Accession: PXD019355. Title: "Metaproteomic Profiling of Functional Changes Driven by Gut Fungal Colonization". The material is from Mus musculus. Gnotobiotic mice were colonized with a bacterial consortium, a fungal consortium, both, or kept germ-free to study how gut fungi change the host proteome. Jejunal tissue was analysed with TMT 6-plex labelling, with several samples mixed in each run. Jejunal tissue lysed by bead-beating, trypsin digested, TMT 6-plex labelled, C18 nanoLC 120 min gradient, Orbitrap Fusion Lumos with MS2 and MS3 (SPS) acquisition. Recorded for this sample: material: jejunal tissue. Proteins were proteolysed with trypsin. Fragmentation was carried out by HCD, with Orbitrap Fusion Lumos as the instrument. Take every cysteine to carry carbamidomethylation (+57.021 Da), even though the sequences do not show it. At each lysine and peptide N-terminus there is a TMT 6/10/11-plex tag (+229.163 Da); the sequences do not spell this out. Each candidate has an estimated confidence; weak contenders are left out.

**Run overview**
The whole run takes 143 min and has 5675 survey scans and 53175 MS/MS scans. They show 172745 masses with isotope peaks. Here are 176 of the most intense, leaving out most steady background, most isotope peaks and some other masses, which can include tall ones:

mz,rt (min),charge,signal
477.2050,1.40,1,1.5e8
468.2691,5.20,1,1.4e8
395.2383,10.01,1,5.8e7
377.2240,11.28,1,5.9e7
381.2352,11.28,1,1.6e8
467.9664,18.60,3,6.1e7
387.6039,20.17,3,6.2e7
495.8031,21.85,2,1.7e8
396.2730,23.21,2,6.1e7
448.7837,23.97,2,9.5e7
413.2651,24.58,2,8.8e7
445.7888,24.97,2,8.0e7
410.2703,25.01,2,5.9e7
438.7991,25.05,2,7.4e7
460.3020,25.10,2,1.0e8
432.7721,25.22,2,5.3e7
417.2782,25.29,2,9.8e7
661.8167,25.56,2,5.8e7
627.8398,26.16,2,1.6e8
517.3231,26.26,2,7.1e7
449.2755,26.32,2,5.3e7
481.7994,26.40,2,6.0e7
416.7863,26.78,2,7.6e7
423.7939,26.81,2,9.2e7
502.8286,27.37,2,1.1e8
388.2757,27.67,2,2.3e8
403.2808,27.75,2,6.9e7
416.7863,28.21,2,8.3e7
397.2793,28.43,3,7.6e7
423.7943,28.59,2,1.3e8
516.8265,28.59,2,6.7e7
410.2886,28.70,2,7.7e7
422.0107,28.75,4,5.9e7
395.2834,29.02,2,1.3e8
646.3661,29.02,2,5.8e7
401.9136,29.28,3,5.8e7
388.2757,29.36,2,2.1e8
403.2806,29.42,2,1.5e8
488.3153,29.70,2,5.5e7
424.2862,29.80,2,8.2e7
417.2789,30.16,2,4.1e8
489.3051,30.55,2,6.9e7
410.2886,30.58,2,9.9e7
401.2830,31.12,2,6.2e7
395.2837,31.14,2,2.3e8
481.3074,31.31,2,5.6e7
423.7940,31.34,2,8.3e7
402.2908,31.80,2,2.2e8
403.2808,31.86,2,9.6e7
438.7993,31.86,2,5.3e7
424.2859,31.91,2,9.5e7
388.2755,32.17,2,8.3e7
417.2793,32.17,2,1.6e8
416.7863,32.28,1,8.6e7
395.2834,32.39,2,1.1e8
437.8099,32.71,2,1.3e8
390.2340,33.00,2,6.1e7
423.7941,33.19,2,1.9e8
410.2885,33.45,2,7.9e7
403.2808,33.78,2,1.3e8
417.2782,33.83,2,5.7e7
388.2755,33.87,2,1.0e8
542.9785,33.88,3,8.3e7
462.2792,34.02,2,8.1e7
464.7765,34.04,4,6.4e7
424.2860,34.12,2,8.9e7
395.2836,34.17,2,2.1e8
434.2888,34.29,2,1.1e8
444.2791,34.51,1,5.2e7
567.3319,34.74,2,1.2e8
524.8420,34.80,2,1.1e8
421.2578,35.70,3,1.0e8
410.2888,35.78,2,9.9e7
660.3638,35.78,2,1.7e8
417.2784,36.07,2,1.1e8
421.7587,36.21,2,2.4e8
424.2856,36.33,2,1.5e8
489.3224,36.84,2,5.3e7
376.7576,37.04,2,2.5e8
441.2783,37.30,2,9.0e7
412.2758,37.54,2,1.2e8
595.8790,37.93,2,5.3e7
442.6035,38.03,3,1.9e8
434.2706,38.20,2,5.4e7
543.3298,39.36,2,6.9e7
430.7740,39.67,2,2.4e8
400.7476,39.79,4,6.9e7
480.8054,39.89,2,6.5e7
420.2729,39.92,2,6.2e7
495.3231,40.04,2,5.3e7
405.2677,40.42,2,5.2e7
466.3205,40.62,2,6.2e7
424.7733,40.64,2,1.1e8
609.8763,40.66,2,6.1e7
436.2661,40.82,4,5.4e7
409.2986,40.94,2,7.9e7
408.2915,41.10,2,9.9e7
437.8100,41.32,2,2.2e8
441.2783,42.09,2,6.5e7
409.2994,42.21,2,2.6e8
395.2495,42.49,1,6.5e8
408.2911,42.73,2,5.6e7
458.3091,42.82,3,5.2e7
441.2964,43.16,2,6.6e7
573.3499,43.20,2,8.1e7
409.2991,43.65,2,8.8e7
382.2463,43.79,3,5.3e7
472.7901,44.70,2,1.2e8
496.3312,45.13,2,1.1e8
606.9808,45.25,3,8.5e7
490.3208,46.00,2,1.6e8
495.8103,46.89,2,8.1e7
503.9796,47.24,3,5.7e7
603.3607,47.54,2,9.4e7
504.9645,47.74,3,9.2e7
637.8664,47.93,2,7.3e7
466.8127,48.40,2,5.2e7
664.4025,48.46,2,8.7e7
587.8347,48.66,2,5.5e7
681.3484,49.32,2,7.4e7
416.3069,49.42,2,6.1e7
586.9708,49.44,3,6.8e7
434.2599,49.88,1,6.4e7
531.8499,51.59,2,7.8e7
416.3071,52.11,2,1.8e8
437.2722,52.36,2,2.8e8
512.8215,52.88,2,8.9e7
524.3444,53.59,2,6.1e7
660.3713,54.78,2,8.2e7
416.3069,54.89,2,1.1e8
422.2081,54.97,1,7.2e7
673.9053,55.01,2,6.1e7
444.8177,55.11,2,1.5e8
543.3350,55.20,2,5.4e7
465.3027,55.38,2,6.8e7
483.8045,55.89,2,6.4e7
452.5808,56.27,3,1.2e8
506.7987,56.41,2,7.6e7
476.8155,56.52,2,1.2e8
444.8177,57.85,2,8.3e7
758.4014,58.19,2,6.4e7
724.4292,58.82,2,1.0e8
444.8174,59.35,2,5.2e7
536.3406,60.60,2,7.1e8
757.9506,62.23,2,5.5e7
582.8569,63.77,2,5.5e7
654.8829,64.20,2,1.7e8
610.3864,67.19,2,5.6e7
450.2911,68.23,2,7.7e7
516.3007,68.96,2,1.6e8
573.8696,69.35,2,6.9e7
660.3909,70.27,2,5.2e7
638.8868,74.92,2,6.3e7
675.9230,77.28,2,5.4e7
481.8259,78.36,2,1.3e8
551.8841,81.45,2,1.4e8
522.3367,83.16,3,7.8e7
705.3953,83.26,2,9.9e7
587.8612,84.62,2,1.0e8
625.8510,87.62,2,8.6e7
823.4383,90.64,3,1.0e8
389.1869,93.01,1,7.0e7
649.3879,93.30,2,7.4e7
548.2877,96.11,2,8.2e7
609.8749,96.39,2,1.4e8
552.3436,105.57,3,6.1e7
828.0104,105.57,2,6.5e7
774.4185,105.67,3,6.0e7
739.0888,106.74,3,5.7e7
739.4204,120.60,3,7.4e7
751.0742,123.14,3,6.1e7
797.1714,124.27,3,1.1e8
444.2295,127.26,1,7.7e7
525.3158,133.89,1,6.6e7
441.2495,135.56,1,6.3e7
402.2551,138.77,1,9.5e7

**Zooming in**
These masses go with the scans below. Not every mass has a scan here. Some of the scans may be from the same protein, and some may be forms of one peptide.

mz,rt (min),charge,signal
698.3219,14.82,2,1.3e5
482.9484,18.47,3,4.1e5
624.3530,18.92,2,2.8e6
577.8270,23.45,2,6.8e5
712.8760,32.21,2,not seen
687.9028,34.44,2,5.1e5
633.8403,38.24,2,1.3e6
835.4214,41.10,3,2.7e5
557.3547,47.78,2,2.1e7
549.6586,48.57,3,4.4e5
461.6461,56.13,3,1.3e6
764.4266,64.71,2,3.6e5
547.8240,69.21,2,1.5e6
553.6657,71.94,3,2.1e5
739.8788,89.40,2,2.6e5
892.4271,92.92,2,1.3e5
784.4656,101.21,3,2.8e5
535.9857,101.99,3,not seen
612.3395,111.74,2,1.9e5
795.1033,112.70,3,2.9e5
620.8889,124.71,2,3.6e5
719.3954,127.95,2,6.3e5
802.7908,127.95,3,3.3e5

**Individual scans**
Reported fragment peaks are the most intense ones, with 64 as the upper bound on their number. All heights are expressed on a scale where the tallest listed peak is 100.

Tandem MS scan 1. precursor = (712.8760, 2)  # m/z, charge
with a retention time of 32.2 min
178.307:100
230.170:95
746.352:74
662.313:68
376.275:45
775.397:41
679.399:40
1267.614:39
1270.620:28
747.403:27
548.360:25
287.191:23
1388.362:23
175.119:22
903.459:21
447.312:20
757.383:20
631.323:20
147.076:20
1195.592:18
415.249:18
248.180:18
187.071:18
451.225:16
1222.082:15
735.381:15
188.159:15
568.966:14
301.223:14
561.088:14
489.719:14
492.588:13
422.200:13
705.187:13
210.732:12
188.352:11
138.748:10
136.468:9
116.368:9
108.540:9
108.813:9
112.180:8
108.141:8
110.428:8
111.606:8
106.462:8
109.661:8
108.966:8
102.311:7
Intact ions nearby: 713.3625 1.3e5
Rank 1: GQSEDMTAK
Chance of being right: 99%
Protein: Plectin (Plec, Q9QXS1)
Peaks accounted for:
376.28 y1
447.31 y2
548.36 y3
679.40 y4
287.19 b1
415.25 b2
631.32 b4
746.35 b5
230.17 intact tag

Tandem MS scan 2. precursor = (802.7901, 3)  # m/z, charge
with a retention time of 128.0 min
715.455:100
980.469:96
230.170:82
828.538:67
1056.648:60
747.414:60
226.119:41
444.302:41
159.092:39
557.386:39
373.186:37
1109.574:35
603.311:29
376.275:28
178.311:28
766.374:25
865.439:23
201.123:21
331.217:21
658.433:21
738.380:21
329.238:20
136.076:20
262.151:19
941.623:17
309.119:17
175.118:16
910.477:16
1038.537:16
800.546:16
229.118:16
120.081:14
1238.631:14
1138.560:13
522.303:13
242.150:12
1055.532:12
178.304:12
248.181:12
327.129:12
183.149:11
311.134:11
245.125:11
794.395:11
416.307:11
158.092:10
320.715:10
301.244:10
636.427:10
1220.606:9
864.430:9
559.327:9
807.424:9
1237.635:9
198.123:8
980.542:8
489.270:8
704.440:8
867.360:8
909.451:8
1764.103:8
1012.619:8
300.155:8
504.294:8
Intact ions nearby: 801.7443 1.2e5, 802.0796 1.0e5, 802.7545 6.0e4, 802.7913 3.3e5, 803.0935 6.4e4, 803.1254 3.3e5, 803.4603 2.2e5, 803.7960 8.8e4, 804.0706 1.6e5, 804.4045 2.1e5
Rank 1: TLLTGLLDLQAQYPQFISR
Chance of being right: 99%
Protein: 4-aminobutyrate aminotransferase, mitochondrial (Abat, P61922)
Peaks accounted for:
175.12 y1
262.15 y2
522.30 y4
747.41 y6
910.48 y7
1038.54 y8
1109.57 y9
1237.64 y10
331.22 b1
444.30 b2
557.39 b3
658.43 b4
715.46 b5
828.54 b6
941.62 b7
1056.65 b8
158.09 y1-NH3
245.13 y2-NH3
504.29 y4-H2O
1220.61 y10-NH3
416.31 a2
800.55 a6
198.12 internal-PQ-CO
201.12 internal-IS
226.12 internal-PQ
229.12 internal-LD
242.15 internal-LQ
373.19 internal-PQF
120.08 immonium F
136.08 immonium Y
230.17 intact tag

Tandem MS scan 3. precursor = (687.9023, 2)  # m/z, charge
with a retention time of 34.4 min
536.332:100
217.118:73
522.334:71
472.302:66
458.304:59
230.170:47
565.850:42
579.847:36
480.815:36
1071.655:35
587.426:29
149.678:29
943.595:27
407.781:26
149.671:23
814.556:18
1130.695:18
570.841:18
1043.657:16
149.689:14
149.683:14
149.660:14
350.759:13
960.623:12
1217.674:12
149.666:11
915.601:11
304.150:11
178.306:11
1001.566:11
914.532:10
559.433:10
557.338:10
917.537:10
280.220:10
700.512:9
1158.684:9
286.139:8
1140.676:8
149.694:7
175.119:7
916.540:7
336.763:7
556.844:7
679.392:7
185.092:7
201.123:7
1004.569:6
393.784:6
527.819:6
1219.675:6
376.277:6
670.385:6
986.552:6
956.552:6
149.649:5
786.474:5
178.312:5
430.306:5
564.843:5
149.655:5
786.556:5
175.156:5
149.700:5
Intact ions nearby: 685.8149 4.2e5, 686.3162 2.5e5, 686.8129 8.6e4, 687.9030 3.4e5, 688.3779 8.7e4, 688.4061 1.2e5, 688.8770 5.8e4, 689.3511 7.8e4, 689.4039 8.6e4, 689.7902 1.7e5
Rank 1: KLNEQSPT
Chance of being right: 99%
Protein: Vesicle-trafficking protein SEC22b (Sec22b, O08547)
Peaks accounted for:
217.12 y2
304.15 y3
587.43 b1
700.51 b2
814.56 b3
943.60 b4
472.30 b4²⁺
1071.66 b5
536.33 b5²⁺
1158.68 b6
579.85 b6²⁺
286.14 y3-H2O
527.82 b5-NH3²⁺
1140.68 b6-H2O
570.84 b6-H2O²⁺
559.43 a1
786.56 a3
915.60 a4
1043.66 a5
1130.70 a6
679.39 prec-NH3²⁺
185.09 internal-SP
230.17 intact tag

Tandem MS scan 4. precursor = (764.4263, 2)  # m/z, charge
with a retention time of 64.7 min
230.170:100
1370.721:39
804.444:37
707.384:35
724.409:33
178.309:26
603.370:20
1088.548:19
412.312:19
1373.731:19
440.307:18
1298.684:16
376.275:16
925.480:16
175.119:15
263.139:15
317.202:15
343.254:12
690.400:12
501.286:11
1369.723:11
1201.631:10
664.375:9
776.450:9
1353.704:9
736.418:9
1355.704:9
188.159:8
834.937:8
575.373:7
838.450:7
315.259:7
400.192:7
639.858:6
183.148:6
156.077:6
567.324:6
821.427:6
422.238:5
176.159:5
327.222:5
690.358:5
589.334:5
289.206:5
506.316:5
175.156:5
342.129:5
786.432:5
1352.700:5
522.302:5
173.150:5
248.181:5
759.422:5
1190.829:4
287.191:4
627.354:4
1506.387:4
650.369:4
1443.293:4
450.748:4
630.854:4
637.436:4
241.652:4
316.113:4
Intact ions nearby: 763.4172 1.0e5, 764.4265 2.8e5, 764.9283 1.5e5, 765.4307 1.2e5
Rank 1: PLYSNPPLNGAR
Chance of being right: 99%
Protein: Aspartate aminotransferase, mitochondrial (Got2, P05202)
Peaks accounted for:
175.12 y1
627.35 y6
724.41 y7
838.45 y8
925.48 y9
1088.55 y10
1201.63 y11
327.22 b1
440.31 b2
603.37 b3
690.40 b4
804.44 b5
400.19 y4-NH3
707.38 y7-NH3
821.43 y8-NH3
786.43 b5-H2O
412.31 a2
575.37 a3
776.45 a5
422.24 internal-NPPL
230.17 intact tag

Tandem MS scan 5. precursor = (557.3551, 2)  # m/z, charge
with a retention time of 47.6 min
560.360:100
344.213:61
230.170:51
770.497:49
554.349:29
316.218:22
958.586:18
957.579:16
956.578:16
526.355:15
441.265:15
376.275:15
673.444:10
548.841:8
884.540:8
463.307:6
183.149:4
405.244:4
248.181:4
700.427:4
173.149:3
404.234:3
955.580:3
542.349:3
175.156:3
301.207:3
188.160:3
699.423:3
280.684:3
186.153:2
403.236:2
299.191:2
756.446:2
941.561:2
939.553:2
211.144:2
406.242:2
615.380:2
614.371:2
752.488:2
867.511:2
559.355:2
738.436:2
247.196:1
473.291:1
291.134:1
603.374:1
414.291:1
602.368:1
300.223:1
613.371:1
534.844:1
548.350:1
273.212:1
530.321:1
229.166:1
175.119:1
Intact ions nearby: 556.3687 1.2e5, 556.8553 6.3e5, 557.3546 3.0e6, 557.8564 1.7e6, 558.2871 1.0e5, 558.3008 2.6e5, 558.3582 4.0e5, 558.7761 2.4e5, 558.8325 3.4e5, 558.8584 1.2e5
Rank 1: AGVPPSK
Chance of being right: 80%
Protein: Cullin-1 (Cul1, Q9WTX6), if the peptide is right
Peaks accounted for:
376.28 y1
463.31 y2
560.36 y3
301.21 b1
554.35 b4
738.44 b6
542.35 y3-H2O
273.21 a1
526.36 a4
548.35 prec-H2O²⁺
548.84 prec-NH3²⁺
230.17 intact tag

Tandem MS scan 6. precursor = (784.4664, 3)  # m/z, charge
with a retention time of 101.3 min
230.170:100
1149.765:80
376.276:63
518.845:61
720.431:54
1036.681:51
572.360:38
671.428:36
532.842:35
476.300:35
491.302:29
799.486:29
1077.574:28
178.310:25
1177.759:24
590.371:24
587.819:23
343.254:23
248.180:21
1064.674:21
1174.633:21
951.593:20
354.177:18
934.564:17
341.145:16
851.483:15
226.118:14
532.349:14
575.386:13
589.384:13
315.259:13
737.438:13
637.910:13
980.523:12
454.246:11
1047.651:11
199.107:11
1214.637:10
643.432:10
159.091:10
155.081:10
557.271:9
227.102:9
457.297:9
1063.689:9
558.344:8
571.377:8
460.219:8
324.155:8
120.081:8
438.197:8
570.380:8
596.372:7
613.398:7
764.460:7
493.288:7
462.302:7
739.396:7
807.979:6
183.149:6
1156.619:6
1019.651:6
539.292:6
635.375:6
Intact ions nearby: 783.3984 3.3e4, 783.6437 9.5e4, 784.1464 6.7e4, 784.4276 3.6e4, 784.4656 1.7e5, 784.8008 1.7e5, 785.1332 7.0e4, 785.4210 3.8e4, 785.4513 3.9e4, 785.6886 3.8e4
Rank 1: INRPALGILPPENFVDK
Chance of being right: 99%
Protein: 4-aminobutyrate aminotransferase, mitochondrial (Abat, P61922)
Peaks accounted for:
376.28 y1
491.30 y2
590.37 y3
737.44 y4
851.48 y5
980.52 y6
1077.57 y7
539.29 y7²⁺
1174.63 y8
587.82 y8²⁺
343.25 b1
457.30 b2
613.40 b3
951.59 b7
476.30 b7²⁺
1064.67 b8
532.84 b8²⁺
1177.76 b9
589.38 b9²⁺
637.91 b10²⁺
807.98 b13²⁺
572.36 y3-H2O
1156.62 y8-H2O
596.37 b3-NH3
764.46 b5-NH3
934.56 b7-NH3
1047.65 b8-NH3
315.26 a1
1036.68 a8
1149.77 a9
199.11 internal-PE-CO
227.10 internal-PE
324.16 internal-PPE
341.15 internal-PEN
438.20 internal-PPEN
120.08 immonium F
230.17 intact tag

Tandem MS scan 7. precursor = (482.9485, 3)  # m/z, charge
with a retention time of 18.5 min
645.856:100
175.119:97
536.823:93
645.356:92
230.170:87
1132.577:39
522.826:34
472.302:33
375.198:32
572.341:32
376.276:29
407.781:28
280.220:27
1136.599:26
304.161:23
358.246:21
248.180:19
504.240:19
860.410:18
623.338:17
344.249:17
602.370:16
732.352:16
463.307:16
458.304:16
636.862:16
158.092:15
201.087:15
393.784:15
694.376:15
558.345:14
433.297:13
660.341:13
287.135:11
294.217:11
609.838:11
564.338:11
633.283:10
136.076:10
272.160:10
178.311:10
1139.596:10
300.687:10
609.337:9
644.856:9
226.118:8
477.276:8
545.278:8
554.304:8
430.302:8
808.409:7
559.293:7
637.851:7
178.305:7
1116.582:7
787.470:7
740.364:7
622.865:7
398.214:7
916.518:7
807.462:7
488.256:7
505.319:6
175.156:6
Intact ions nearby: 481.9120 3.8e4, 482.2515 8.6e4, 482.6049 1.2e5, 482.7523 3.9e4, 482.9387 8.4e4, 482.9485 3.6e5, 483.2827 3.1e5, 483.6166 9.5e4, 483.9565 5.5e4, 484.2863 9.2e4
Rank 1: KQVEEAER
Chance of being right: 99%
Protein: Plectin (Plec, Q9QXS1)
Peaks accounted for:
175.12 y1
304.16 y2
375.20 y3
504.24 y4
633.28 y5
732.35 y6
860.41 y7
294.22 b1²⁺
358.25 b2²⁺
407.78 b3²⁺
472.30 b4²⁺
536.82 b5²⁺
572.34 b6²⁺
636.86 b7²⁺
158.09 y1-NH3
287.14 y2-NH3
477.28 prec-NH3³⁺
230.17 intact tag

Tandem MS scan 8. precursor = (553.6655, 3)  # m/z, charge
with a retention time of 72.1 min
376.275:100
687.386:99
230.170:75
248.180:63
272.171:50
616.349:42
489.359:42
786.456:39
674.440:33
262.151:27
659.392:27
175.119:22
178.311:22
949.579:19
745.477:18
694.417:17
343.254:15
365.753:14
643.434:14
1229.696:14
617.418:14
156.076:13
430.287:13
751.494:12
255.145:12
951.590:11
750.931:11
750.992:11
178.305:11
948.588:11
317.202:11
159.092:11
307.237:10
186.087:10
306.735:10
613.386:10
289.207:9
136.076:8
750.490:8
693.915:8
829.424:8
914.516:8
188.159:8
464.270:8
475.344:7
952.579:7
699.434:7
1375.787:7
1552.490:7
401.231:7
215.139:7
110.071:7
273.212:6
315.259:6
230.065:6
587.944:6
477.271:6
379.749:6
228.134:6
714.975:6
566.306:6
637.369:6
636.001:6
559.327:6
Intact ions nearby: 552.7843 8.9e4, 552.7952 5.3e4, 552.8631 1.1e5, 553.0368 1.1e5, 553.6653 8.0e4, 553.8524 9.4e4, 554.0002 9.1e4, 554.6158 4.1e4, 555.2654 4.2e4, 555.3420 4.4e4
Rank 1: SLEGAVQAGQLK
Chance of being right: 99%
Protein: Plectin (Plec, Q9QXS1)
Peaks accounted for:
376.28 y1
489.36 y2
617.42 y3
674.44 y4
745.48 y5
1229.70 y10
317.20 b1
430.29 b2
559.33 b3
616.35 b4
687.39 b5
786.46 b6
914.52 b7
289.21 a1
659.39 a5
228.13 internal-GAV
230.17 intact tag

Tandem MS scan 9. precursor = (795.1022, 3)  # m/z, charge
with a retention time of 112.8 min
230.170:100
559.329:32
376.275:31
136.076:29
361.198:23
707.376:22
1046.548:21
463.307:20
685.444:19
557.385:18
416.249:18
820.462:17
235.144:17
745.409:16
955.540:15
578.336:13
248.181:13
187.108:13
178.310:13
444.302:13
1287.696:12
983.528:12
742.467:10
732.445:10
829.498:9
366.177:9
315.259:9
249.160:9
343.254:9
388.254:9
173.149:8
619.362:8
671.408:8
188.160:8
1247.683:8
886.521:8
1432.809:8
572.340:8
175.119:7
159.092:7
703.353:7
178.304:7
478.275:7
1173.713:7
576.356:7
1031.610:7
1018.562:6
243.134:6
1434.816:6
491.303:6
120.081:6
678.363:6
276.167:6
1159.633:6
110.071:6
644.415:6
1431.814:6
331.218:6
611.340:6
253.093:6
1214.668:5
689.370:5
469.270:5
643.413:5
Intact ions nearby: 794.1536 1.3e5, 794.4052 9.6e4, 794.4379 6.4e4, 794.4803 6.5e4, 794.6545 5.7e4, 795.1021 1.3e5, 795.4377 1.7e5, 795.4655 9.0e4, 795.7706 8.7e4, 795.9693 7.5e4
Rank 1: TLLQGSGCLAGIYLEDSK
Chance of being right: 99%
Protein: Plectin (Plec, Q9QXS1)
Peaks accounted for:
376.28 y1
463.31 y2
578.34 y3
707.38 y4
820.46 y5
983.53 y6
331.22 b1
444.30 b2
557.39 b3
685.44 b4
742.47 b5
829.50 b6
886.52 b7
1046.55 b8
1159.63 b9
1287.70 b11
689.37 y4-H2O
1018.56 a8
136.08 immonium Y
230.17 intact tag

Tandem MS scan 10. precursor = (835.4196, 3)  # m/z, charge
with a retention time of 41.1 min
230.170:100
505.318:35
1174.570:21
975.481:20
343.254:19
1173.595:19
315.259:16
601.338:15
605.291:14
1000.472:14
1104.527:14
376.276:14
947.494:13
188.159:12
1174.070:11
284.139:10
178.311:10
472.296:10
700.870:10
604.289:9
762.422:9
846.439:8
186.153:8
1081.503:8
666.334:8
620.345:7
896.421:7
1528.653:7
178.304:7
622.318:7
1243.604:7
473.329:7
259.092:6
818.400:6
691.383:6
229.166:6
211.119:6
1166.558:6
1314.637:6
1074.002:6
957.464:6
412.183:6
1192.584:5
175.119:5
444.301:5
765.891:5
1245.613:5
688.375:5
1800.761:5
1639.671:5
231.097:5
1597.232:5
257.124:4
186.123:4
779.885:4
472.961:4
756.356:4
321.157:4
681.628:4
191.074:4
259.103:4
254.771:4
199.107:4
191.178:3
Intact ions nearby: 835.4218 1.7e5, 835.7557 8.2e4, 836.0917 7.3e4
Rank 1: IEESGTEEARPEGQAADEK
Chance of being right: 99%
Protein: SWI/SNF complex subunit SMARCC2 (Smarcc2, Q6PDG5)
Peaks accounted for:
376.28 y1
505.32 y2
620.35 y3
691.38 y4
762.42 y5
947.49 y7
1173.60 y9
700.87 y11²⁺
1081.50 y18²⁺
343.25 b1
472.30 b2
601.34 b3
688.38 b4
846.44 b6
975.48 b7
1104.53 b8
666.33 b10²⁺
1000.47 b17²⁺
957.46 b7-H2O
1314.64 b10-NH3
315.26 a1
444.30 a2
231.10 internal-TE
257.12 internal-GQA
259.09 internal-EE
412.18 internal-PEGQ
230.17 intact tag

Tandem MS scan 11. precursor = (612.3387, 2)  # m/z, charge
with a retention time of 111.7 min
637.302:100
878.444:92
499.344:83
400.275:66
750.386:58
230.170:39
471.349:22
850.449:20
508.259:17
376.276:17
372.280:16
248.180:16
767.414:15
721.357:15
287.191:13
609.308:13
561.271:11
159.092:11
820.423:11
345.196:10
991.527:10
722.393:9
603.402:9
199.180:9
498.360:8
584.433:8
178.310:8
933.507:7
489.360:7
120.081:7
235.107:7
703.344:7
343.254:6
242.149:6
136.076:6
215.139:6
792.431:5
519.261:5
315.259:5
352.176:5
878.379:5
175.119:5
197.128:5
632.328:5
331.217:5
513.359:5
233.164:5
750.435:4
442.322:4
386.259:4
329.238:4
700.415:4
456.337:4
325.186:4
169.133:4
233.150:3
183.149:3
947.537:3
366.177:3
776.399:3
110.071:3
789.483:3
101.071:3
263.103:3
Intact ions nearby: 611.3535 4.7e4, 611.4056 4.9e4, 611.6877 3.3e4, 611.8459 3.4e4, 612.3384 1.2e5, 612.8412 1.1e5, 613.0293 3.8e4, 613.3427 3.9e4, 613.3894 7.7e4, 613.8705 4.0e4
Rank 1: DYELQLIT
Chance of being right: 95%
Protein: Plectin (Plec, Q9QXS1)
Peaks accounted for:
233.15 y2
345.20 b1
508.26 b2
637.30 b3
750.39 b4
878.44 b5
991.53 b6
215.14 y2-H2O
609.31 a3
722.39 a4
850.45 a5
101.07 immonium Q
136.08 immonium Y
230.17 intact tag

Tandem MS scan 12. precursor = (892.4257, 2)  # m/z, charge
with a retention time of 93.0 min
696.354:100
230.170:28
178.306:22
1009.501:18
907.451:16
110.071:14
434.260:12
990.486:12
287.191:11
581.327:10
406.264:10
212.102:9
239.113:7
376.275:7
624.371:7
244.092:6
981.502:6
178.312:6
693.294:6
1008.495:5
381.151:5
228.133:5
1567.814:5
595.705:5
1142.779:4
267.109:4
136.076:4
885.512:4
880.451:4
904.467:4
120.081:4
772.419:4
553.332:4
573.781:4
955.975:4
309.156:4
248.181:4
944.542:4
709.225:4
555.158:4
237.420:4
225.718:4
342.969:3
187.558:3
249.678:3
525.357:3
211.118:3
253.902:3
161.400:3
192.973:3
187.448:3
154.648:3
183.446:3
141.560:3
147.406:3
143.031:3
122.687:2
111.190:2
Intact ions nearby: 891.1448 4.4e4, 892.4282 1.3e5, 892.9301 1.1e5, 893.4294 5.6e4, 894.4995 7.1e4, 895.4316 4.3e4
Rank 1: GFFDPNTHENLTY
Chance of being right: 95%
Protein: Plectin (Plec, Q9QXS1) (or a close relative)
Peaks accounted for:
287.19 b1
434.26 b2
581.33 b3
696.35 b4
907.45 b6
1008.50 b7
990.49 b7-H2O
406.26 a2
553.33 a3
211.12 internal-TH-CO
212.10 internal-PN
228.13 internal-NL
239.11 internal-TH
244.09 internal-EN
267.11 internal-HE
381.15 internal-HEN
693.29 internal-PNTHEN
110.07 immonium H
120.08 immonium F
136.08 immonium Y
230.17 intact tag

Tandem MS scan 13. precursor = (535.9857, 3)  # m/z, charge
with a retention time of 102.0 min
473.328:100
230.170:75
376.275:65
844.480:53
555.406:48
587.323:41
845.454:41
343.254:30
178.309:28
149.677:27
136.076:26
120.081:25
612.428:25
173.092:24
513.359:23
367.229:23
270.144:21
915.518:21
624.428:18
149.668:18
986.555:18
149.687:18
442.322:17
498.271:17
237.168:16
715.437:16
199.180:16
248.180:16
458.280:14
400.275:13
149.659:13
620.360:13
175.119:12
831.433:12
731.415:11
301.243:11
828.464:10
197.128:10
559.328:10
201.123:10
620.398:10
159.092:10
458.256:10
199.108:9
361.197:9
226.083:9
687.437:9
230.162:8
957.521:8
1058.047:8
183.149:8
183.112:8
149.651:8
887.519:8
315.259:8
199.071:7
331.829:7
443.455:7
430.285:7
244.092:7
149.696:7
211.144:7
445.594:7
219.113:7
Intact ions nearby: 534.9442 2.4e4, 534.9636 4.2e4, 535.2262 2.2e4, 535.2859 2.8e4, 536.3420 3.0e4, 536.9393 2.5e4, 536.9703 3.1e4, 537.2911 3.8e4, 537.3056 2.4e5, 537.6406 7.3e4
Rank 1: LVLCEAAFPK
Chance of being right: 99%
Protein: Vesicle-trafficking protein SEC22b (Sec22b, O08547)
Peaks accounted for:
376.28 y1
473.33 y2
237.17 y2²⁺
620.40 y3
343.25 b1
442.32 b2
555.41 b3
715.44 b4
844.48 b5
915.52 b6
986.56 b7
315.26 a1
687.44 a4
887.52 a6
120.08 immonium F
230.17 intact tag

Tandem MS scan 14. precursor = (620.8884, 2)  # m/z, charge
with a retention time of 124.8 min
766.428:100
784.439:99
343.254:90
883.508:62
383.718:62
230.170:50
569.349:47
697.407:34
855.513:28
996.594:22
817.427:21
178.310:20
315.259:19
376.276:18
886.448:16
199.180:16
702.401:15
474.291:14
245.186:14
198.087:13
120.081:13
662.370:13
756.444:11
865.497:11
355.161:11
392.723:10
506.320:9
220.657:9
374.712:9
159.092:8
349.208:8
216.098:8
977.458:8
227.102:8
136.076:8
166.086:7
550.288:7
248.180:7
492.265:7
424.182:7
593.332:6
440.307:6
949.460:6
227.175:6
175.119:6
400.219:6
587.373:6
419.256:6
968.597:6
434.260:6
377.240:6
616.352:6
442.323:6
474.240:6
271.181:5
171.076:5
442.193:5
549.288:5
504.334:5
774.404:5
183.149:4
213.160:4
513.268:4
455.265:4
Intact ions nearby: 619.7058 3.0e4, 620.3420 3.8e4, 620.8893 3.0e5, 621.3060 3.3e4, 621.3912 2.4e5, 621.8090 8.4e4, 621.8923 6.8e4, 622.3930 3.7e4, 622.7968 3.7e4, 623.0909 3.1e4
Rank 1: IPEQSVLLL
Chance of being right: 99%
Protein: Aspartate aminotransferase, mitochondrial (Got2, P05202)
Peaks accounted for:
245.19 y2
343.25 b1
440.31 b2
569.35 b3
697.41 b4
784.44 b5
883.51 b6
996.59 b7
227.18 y2-H2O
766.43 b5-H2O
865.50 b6-H2O
315.26 a1
756.44 a5
855.51 a6
968.60 a7
198.09 internal-QS-H2O
213.16 internal-VL
216.10 internal-QS
227.10 internal-PE
355.16 internal-PEQ
442.19 internal-PEQS
230.17 intact tag

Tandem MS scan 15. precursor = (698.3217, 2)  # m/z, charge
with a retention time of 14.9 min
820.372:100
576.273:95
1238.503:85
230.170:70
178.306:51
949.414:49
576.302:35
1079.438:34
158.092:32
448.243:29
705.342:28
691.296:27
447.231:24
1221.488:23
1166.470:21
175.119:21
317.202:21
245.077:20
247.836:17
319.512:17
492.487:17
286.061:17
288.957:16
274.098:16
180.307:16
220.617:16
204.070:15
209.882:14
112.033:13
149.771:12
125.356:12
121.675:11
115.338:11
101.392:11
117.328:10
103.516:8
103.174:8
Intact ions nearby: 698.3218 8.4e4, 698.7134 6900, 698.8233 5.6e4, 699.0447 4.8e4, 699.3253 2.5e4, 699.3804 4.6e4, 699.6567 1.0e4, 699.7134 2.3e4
Rank 1: SMQEDEQSGR
Chance of being right: 99%
Protein: Vesicle-trafficking protein SEC22b (Sec22b, O08547)
Peaks accounted for:
175.12 y1
447.23 y4
576.27 y5
691.30 y6
1079.44 y9
317.20 b1
448.24 b2
576.30 b3
705.34 b4
820.37 b5
949.41 b6
158.09 y1-NH3
245.08 internal-ED
230.17 intact tag

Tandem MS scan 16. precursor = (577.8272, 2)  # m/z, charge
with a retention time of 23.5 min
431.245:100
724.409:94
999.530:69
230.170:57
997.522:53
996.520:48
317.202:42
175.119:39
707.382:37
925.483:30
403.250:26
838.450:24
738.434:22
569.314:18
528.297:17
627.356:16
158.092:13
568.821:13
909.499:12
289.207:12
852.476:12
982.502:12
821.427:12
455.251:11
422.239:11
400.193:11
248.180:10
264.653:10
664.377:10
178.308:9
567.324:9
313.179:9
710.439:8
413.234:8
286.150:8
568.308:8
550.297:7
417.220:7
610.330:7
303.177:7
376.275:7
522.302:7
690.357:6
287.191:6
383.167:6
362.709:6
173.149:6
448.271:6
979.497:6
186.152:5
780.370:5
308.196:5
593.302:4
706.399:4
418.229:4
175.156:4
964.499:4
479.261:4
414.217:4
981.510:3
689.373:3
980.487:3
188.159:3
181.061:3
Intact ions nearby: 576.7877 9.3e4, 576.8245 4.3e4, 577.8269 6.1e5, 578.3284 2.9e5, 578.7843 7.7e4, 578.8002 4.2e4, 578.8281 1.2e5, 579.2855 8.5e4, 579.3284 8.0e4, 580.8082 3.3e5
Compared with scan 4, this peptide measures about 373.20 Da lighter. The peaks in common include that scan's y1, y6, y7 and y8. Shifted by that mass: that scan's b4 to 317.20 (b1 here), b5 to 431.25 (b2 here).
Rank 1: SNPPLNGAR
Chance of being right: 99%
Protein: Aspartate aminotransferase, mitochondrial (Got2, P05202)
Peaks accounted for:
175.12 y1
303.18 y3
417.22 y4
627.36 y6
724.41 y7
362.71 y7²⁺
838.45 y8
317.20 b1
431.25 b2
528.30 b3
738.43 b5
852.48 b6
909.50 b7
158.09 y1-NH3
286.15 y3-NH3
400.19 y4-NH3
610.33 y6-NH3
707.38 y7-NH3
821.43 y8-NH3
413.23 b2-H2O
414.22 b2-NH3
289.21 a1
403.25 a2
710.44 a5
568.82 prec-H2O²⁺
569.31 prec-NH3²⁺
308.20 internal-PPL
422.24 internal-NPPL
479.26 internal-PPLNG
550.30 internal-PPLNGA
230.17 intact tag

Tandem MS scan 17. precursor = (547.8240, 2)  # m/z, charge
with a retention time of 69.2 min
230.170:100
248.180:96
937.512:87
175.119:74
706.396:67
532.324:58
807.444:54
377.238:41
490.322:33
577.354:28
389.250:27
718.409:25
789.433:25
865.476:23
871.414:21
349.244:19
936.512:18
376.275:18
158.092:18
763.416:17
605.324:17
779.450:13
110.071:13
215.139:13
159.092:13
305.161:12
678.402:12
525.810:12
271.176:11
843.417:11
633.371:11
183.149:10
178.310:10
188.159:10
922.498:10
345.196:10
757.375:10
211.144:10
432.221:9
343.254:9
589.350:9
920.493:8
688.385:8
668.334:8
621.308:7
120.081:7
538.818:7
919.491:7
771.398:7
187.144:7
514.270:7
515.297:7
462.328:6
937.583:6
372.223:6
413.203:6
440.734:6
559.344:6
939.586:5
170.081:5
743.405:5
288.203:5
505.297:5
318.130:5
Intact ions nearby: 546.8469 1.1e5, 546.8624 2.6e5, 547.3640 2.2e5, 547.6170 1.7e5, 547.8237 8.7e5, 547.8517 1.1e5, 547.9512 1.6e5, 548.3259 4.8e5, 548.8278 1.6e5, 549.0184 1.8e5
Rank 1: FISETLR
Chance of being right: 99%
Protein: Plectin (Plec, Q9QXS1)
Peaks accounted for:
175.12 y1
288.20 y2
389.25 y3
605.32 y5
718.41 y6
377.24 b1
490.32 b2
577.35 b3
706.40 b4
807.44 b5
158.09 y1-NH3
271.18 y2-NH3
372.22 y3-NH3
559.34 b3-H2O
688.39 b4-H2O
789.43 b5-H2O
349.24 a1
462.33 a2
678.40 a4
779.45 a5
538.82 prec-H2O²⁺
318.13 internal-SET
120.08 immonium F
230.17 intact tag

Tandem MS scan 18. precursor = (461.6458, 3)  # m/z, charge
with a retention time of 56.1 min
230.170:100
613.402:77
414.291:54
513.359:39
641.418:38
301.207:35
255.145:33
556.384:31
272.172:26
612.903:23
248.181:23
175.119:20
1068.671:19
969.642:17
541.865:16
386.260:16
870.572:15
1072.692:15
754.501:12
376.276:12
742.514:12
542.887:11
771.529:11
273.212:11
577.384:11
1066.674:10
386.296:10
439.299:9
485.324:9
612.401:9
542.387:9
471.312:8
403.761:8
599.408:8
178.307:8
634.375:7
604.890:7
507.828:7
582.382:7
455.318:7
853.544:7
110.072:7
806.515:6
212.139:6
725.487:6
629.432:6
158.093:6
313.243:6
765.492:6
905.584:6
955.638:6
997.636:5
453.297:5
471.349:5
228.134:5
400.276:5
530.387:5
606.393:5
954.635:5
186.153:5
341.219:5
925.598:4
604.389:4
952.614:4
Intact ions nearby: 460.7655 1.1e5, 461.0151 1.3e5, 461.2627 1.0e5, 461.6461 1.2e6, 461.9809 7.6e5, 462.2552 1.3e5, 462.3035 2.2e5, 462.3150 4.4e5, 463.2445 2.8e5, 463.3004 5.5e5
Rank 1: AIVQLKPR
Chance of being right: 99%
Protein: Plectin (Plec, Q9QXS1)
Peaks accounted for:
175.12 y1
272.17 y2
629.43 y3
742.51 y4
870.57 y5
969.64 y6
485.32 y6²⁺
541.87 y7²⁺
301.21 b1
414.29 b2
513.36 b3
641.42 b4
754.50 b5
556.38 b6²⁺
158.09 y1-NH3
255.15 y2-NH3
612.40 y3-NH3
725.49 y4-NH3
853.54 y5-NH3
952.61 y6-NH3
273.21 a1
386.30 a2
228.13 internal-VQ
341.22 internal-IVQ
455.32 internal-KP
471.35 internal-LK
599.41 internal-QLK
230.17 intact tag

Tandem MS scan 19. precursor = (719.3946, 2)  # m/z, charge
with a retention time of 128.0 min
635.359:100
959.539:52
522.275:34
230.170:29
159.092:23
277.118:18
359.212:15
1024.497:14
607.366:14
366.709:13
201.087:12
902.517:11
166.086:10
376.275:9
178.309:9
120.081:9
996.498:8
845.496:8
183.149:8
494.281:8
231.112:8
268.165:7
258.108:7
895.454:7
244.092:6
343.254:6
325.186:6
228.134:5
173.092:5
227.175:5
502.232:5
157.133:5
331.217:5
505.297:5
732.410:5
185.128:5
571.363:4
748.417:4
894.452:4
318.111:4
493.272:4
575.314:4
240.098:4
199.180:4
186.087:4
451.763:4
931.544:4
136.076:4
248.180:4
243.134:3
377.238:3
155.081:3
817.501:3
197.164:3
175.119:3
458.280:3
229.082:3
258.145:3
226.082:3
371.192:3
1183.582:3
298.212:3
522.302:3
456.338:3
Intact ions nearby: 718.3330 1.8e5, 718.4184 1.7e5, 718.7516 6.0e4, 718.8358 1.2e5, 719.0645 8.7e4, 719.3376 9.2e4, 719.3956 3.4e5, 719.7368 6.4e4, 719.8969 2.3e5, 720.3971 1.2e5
Rank 1: EYLPIGGLAEF
Chance of being right: 99%
Protein: Aspartate aminotransferase, mitochondrial (Got2, P05202)
Peaks accounted for:
166.09 y1
359.21 b1
522.28 b2
635.36 b3
732.41 b4
845.50 b5
902.52 b6
959.54 b7
277.12 y2-H2O
331.22 a1
494.28 a2
607.37 a3
817.50 a5
931.54 a7
157.13 internal-LA-CO
173.09 internal-AE-CO
185.13 internal-LA
201.09 internal-AE
228.13 internal-IGG
268.17 internal-PIG
325.19 internal-PIGG
371.19 internal-GLAE
120.08 immonium F
136.08 immonium Y
230.17 intact tag

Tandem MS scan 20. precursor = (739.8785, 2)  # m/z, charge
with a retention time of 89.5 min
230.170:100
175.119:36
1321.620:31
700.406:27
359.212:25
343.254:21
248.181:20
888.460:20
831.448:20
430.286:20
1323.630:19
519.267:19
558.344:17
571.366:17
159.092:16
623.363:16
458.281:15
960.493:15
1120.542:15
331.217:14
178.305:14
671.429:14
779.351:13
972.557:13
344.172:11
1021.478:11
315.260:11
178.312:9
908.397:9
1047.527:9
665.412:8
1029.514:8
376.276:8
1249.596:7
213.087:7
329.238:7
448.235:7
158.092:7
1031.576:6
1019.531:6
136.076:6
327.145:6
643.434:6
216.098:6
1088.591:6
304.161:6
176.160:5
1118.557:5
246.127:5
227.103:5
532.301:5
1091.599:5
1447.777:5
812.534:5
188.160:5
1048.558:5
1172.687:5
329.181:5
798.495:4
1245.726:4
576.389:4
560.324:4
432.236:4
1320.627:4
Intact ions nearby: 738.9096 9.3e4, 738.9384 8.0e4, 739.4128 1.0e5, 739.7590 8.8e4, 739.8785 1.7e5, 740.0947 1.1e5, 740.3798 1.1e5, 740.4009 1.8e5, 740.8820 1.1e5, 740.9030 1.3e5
Rank 1: EVLEMESAWR
Chance of being right: 99%
Protein: Plectin (Plec, Q9QXS1)
Peaks accounted for:
175.12 y1
432.24 y3
519.27 y4
779.35 y6
908.40 y7
1021.48 y8
1120.54 y9
359.21 b1
458.28 b2
571.37 b3
700.41 b4
831.45 b5
960.49 b6
1047.53 b7
1118.56 b8
158.09 y1-NH3
344.17 y2-NH3
1029.51 b7-H2O
331.22 a1
430.29 a2
1019.53 a7
159.09 immonium W
230.17 intact tag

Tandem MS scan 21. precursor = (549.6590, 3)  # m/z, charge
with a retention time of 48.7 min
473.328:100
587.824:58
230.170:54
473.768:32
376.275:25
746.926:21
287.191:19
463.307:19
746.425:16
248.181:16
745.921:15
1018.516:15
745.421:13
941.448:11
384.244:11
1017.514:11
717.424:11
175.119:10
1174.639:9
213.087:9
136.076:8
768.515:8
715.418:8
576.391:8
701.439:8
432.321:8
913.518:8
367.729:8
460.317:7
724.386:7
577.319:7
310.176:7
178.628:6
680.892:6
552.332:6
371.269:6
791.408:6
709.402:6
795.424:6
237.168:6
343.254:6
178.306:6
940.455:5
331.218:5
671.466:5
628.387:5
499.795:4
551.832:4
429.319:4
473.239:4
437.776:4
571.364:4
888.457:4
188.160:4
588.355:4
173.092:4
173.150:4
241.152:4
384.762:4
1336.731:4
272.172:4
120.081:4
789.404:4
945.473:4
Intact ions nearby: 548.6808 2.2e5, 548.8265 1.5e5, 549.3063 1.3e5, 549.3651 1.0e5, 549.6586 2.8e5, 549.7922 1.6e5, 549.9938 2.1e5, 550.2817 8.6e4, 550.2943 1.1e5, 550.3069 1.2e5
Rank 1: GPPPRPDLDPK
Chance of being right: 99%
Protein: Tapasin (Tapbp, Q9R233)
Peaks accounted for:
376.28 y1
473.33 y2
237.17 y2²⁺
588.36 y3
701.44 y4
913.52 y6
680.89 y10²⁺
287.19 b1
384.24 b2
367.73 b5²⁺
473.77 b7²⁺
1174.64 b9
587.82 b9²⁺
717.42 b5-NH3
213.09 internal-PD
230.17 intact tag

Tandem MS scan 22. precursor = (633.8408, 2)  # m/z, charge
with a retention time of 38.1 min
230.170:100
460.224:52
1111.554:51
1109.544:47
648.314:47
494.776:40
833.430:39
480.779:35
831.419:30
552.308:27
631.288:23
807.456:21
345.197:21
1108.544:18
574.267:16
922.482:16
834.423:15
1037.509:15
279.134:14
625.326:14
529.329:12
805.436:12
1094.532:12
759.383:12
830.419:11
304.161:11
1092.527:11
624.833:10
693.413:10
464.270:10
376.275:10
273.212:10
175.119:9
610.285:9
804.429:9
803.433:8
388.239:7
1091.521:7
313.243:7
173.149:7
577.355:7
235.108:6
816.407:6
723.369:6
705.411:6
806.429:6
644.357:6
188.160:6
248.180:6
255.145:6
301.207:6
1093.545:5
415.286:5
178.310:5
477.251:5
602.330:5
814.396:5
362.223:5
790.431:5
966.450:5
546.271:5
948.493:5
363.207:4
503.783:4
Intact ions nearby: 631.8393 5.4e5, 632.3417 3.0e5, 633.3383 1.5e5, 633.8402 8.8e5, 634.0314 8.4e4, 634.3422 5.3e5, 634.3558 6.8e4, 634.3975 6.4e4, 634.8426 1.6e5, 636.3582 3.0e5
Rank 1: DDNGKPY
Chance of being right: 98%
Protein: Aspartate aminotransferase, mitochondrial (Got2, P05202)
Peaks accounted for:
279.13 y2
693.41 y4
807.46 y5
922.48 y6
345.20 b1
460.22 b2
574.27 b3
631.29 b4
494.78 b5²⁺
790.43 y5-NH3
546.27 a3
624.83 prec-H2O²⁺
625.33 prec-NH3²⁺
529.33 internal-NGK
644.36 internal-DNGK
230.17 intact tag

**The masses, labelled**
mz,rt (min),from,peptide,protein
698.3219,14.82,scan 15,SMQEDEQSGR,Sec22b
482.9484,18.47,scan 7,KQVEEAER,Plec
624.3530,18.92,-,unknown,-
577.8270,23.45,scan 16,SNPPLNGAR,Got2
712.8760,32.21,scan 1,GQSEDMTAK,Plec
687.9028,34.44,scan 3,KLNEQSPT,Sec22b
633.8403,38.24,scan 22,DDNGKPY,Got2
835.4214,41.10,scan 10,IEESGTEEARPEGQAADEK,Smarcc2
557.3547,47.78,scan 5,AGVPPSK (uncertain),"Cul1, if the peptide is right"
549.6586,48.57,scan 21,GPPPRPDLDPK,Tapbp
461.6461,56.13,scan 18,AIVQLKPR,Plec
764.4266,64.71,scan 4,PLYSNPPLNGAR,Got2
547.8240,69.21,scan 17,FISETLR,Plec
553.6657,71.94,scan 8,SLEGAVQAGQLK,Plec
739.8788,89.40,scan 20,EVLEMESAWR,Plec
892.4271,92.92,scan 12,GFFDPNTHENLTY,Plec (or a close relative)
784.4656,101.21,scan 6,INRPALGILPPENFVDK,Abat
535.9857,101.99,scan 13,LVLCEAAFPK,Sec22b
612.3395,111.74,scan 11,DYELQLIT,Plec
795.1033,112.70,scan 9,TLLQGSGCLAGIYLEDSK,Plec
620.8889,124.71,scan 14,IPEQSVLLL,Got2
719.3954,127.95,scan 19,EYLPIGGLAEF,Got2
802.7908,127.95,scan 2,TLLTGLLDLQAQYPQFISR,Abat

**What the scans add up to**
- Scans 1, 7, 8, 9, 11, 12, 17, 18 and 20: 9 peptides of Plectin (Plec, Q9QXS1). These scans cover residues 301-309, 493-504, 935-942, 1426-1433, 1481-1487, 2254-2261, 2996-3008, 3493-3510 and 3819-3828 of its 4691 residues. 1 of the peptides could also come from a close relative.
- Scans 2 and 6: 2 peptides of 4-aminobutyrate aminotransferase, mitochondrial (Abat, P61922). These scans cover residues 126-142 and 414-432 of its 500 residues.
- Scans 3, 13 and 15: 3 peptides of Vesicle-trafficking protein SEC22b (Sec22b, O08547). These scans cover residues 19-28, 43-50 and 72-81 of its 215 residues.
- Scans 4, 14, 16, 19 and 22: 5 peptides of Aspartate aminotransferase, mitochondrial (Got2, P05202). These scans cover residues 69-75, 95-105, 201-209 and 314-325 of its 430 residues.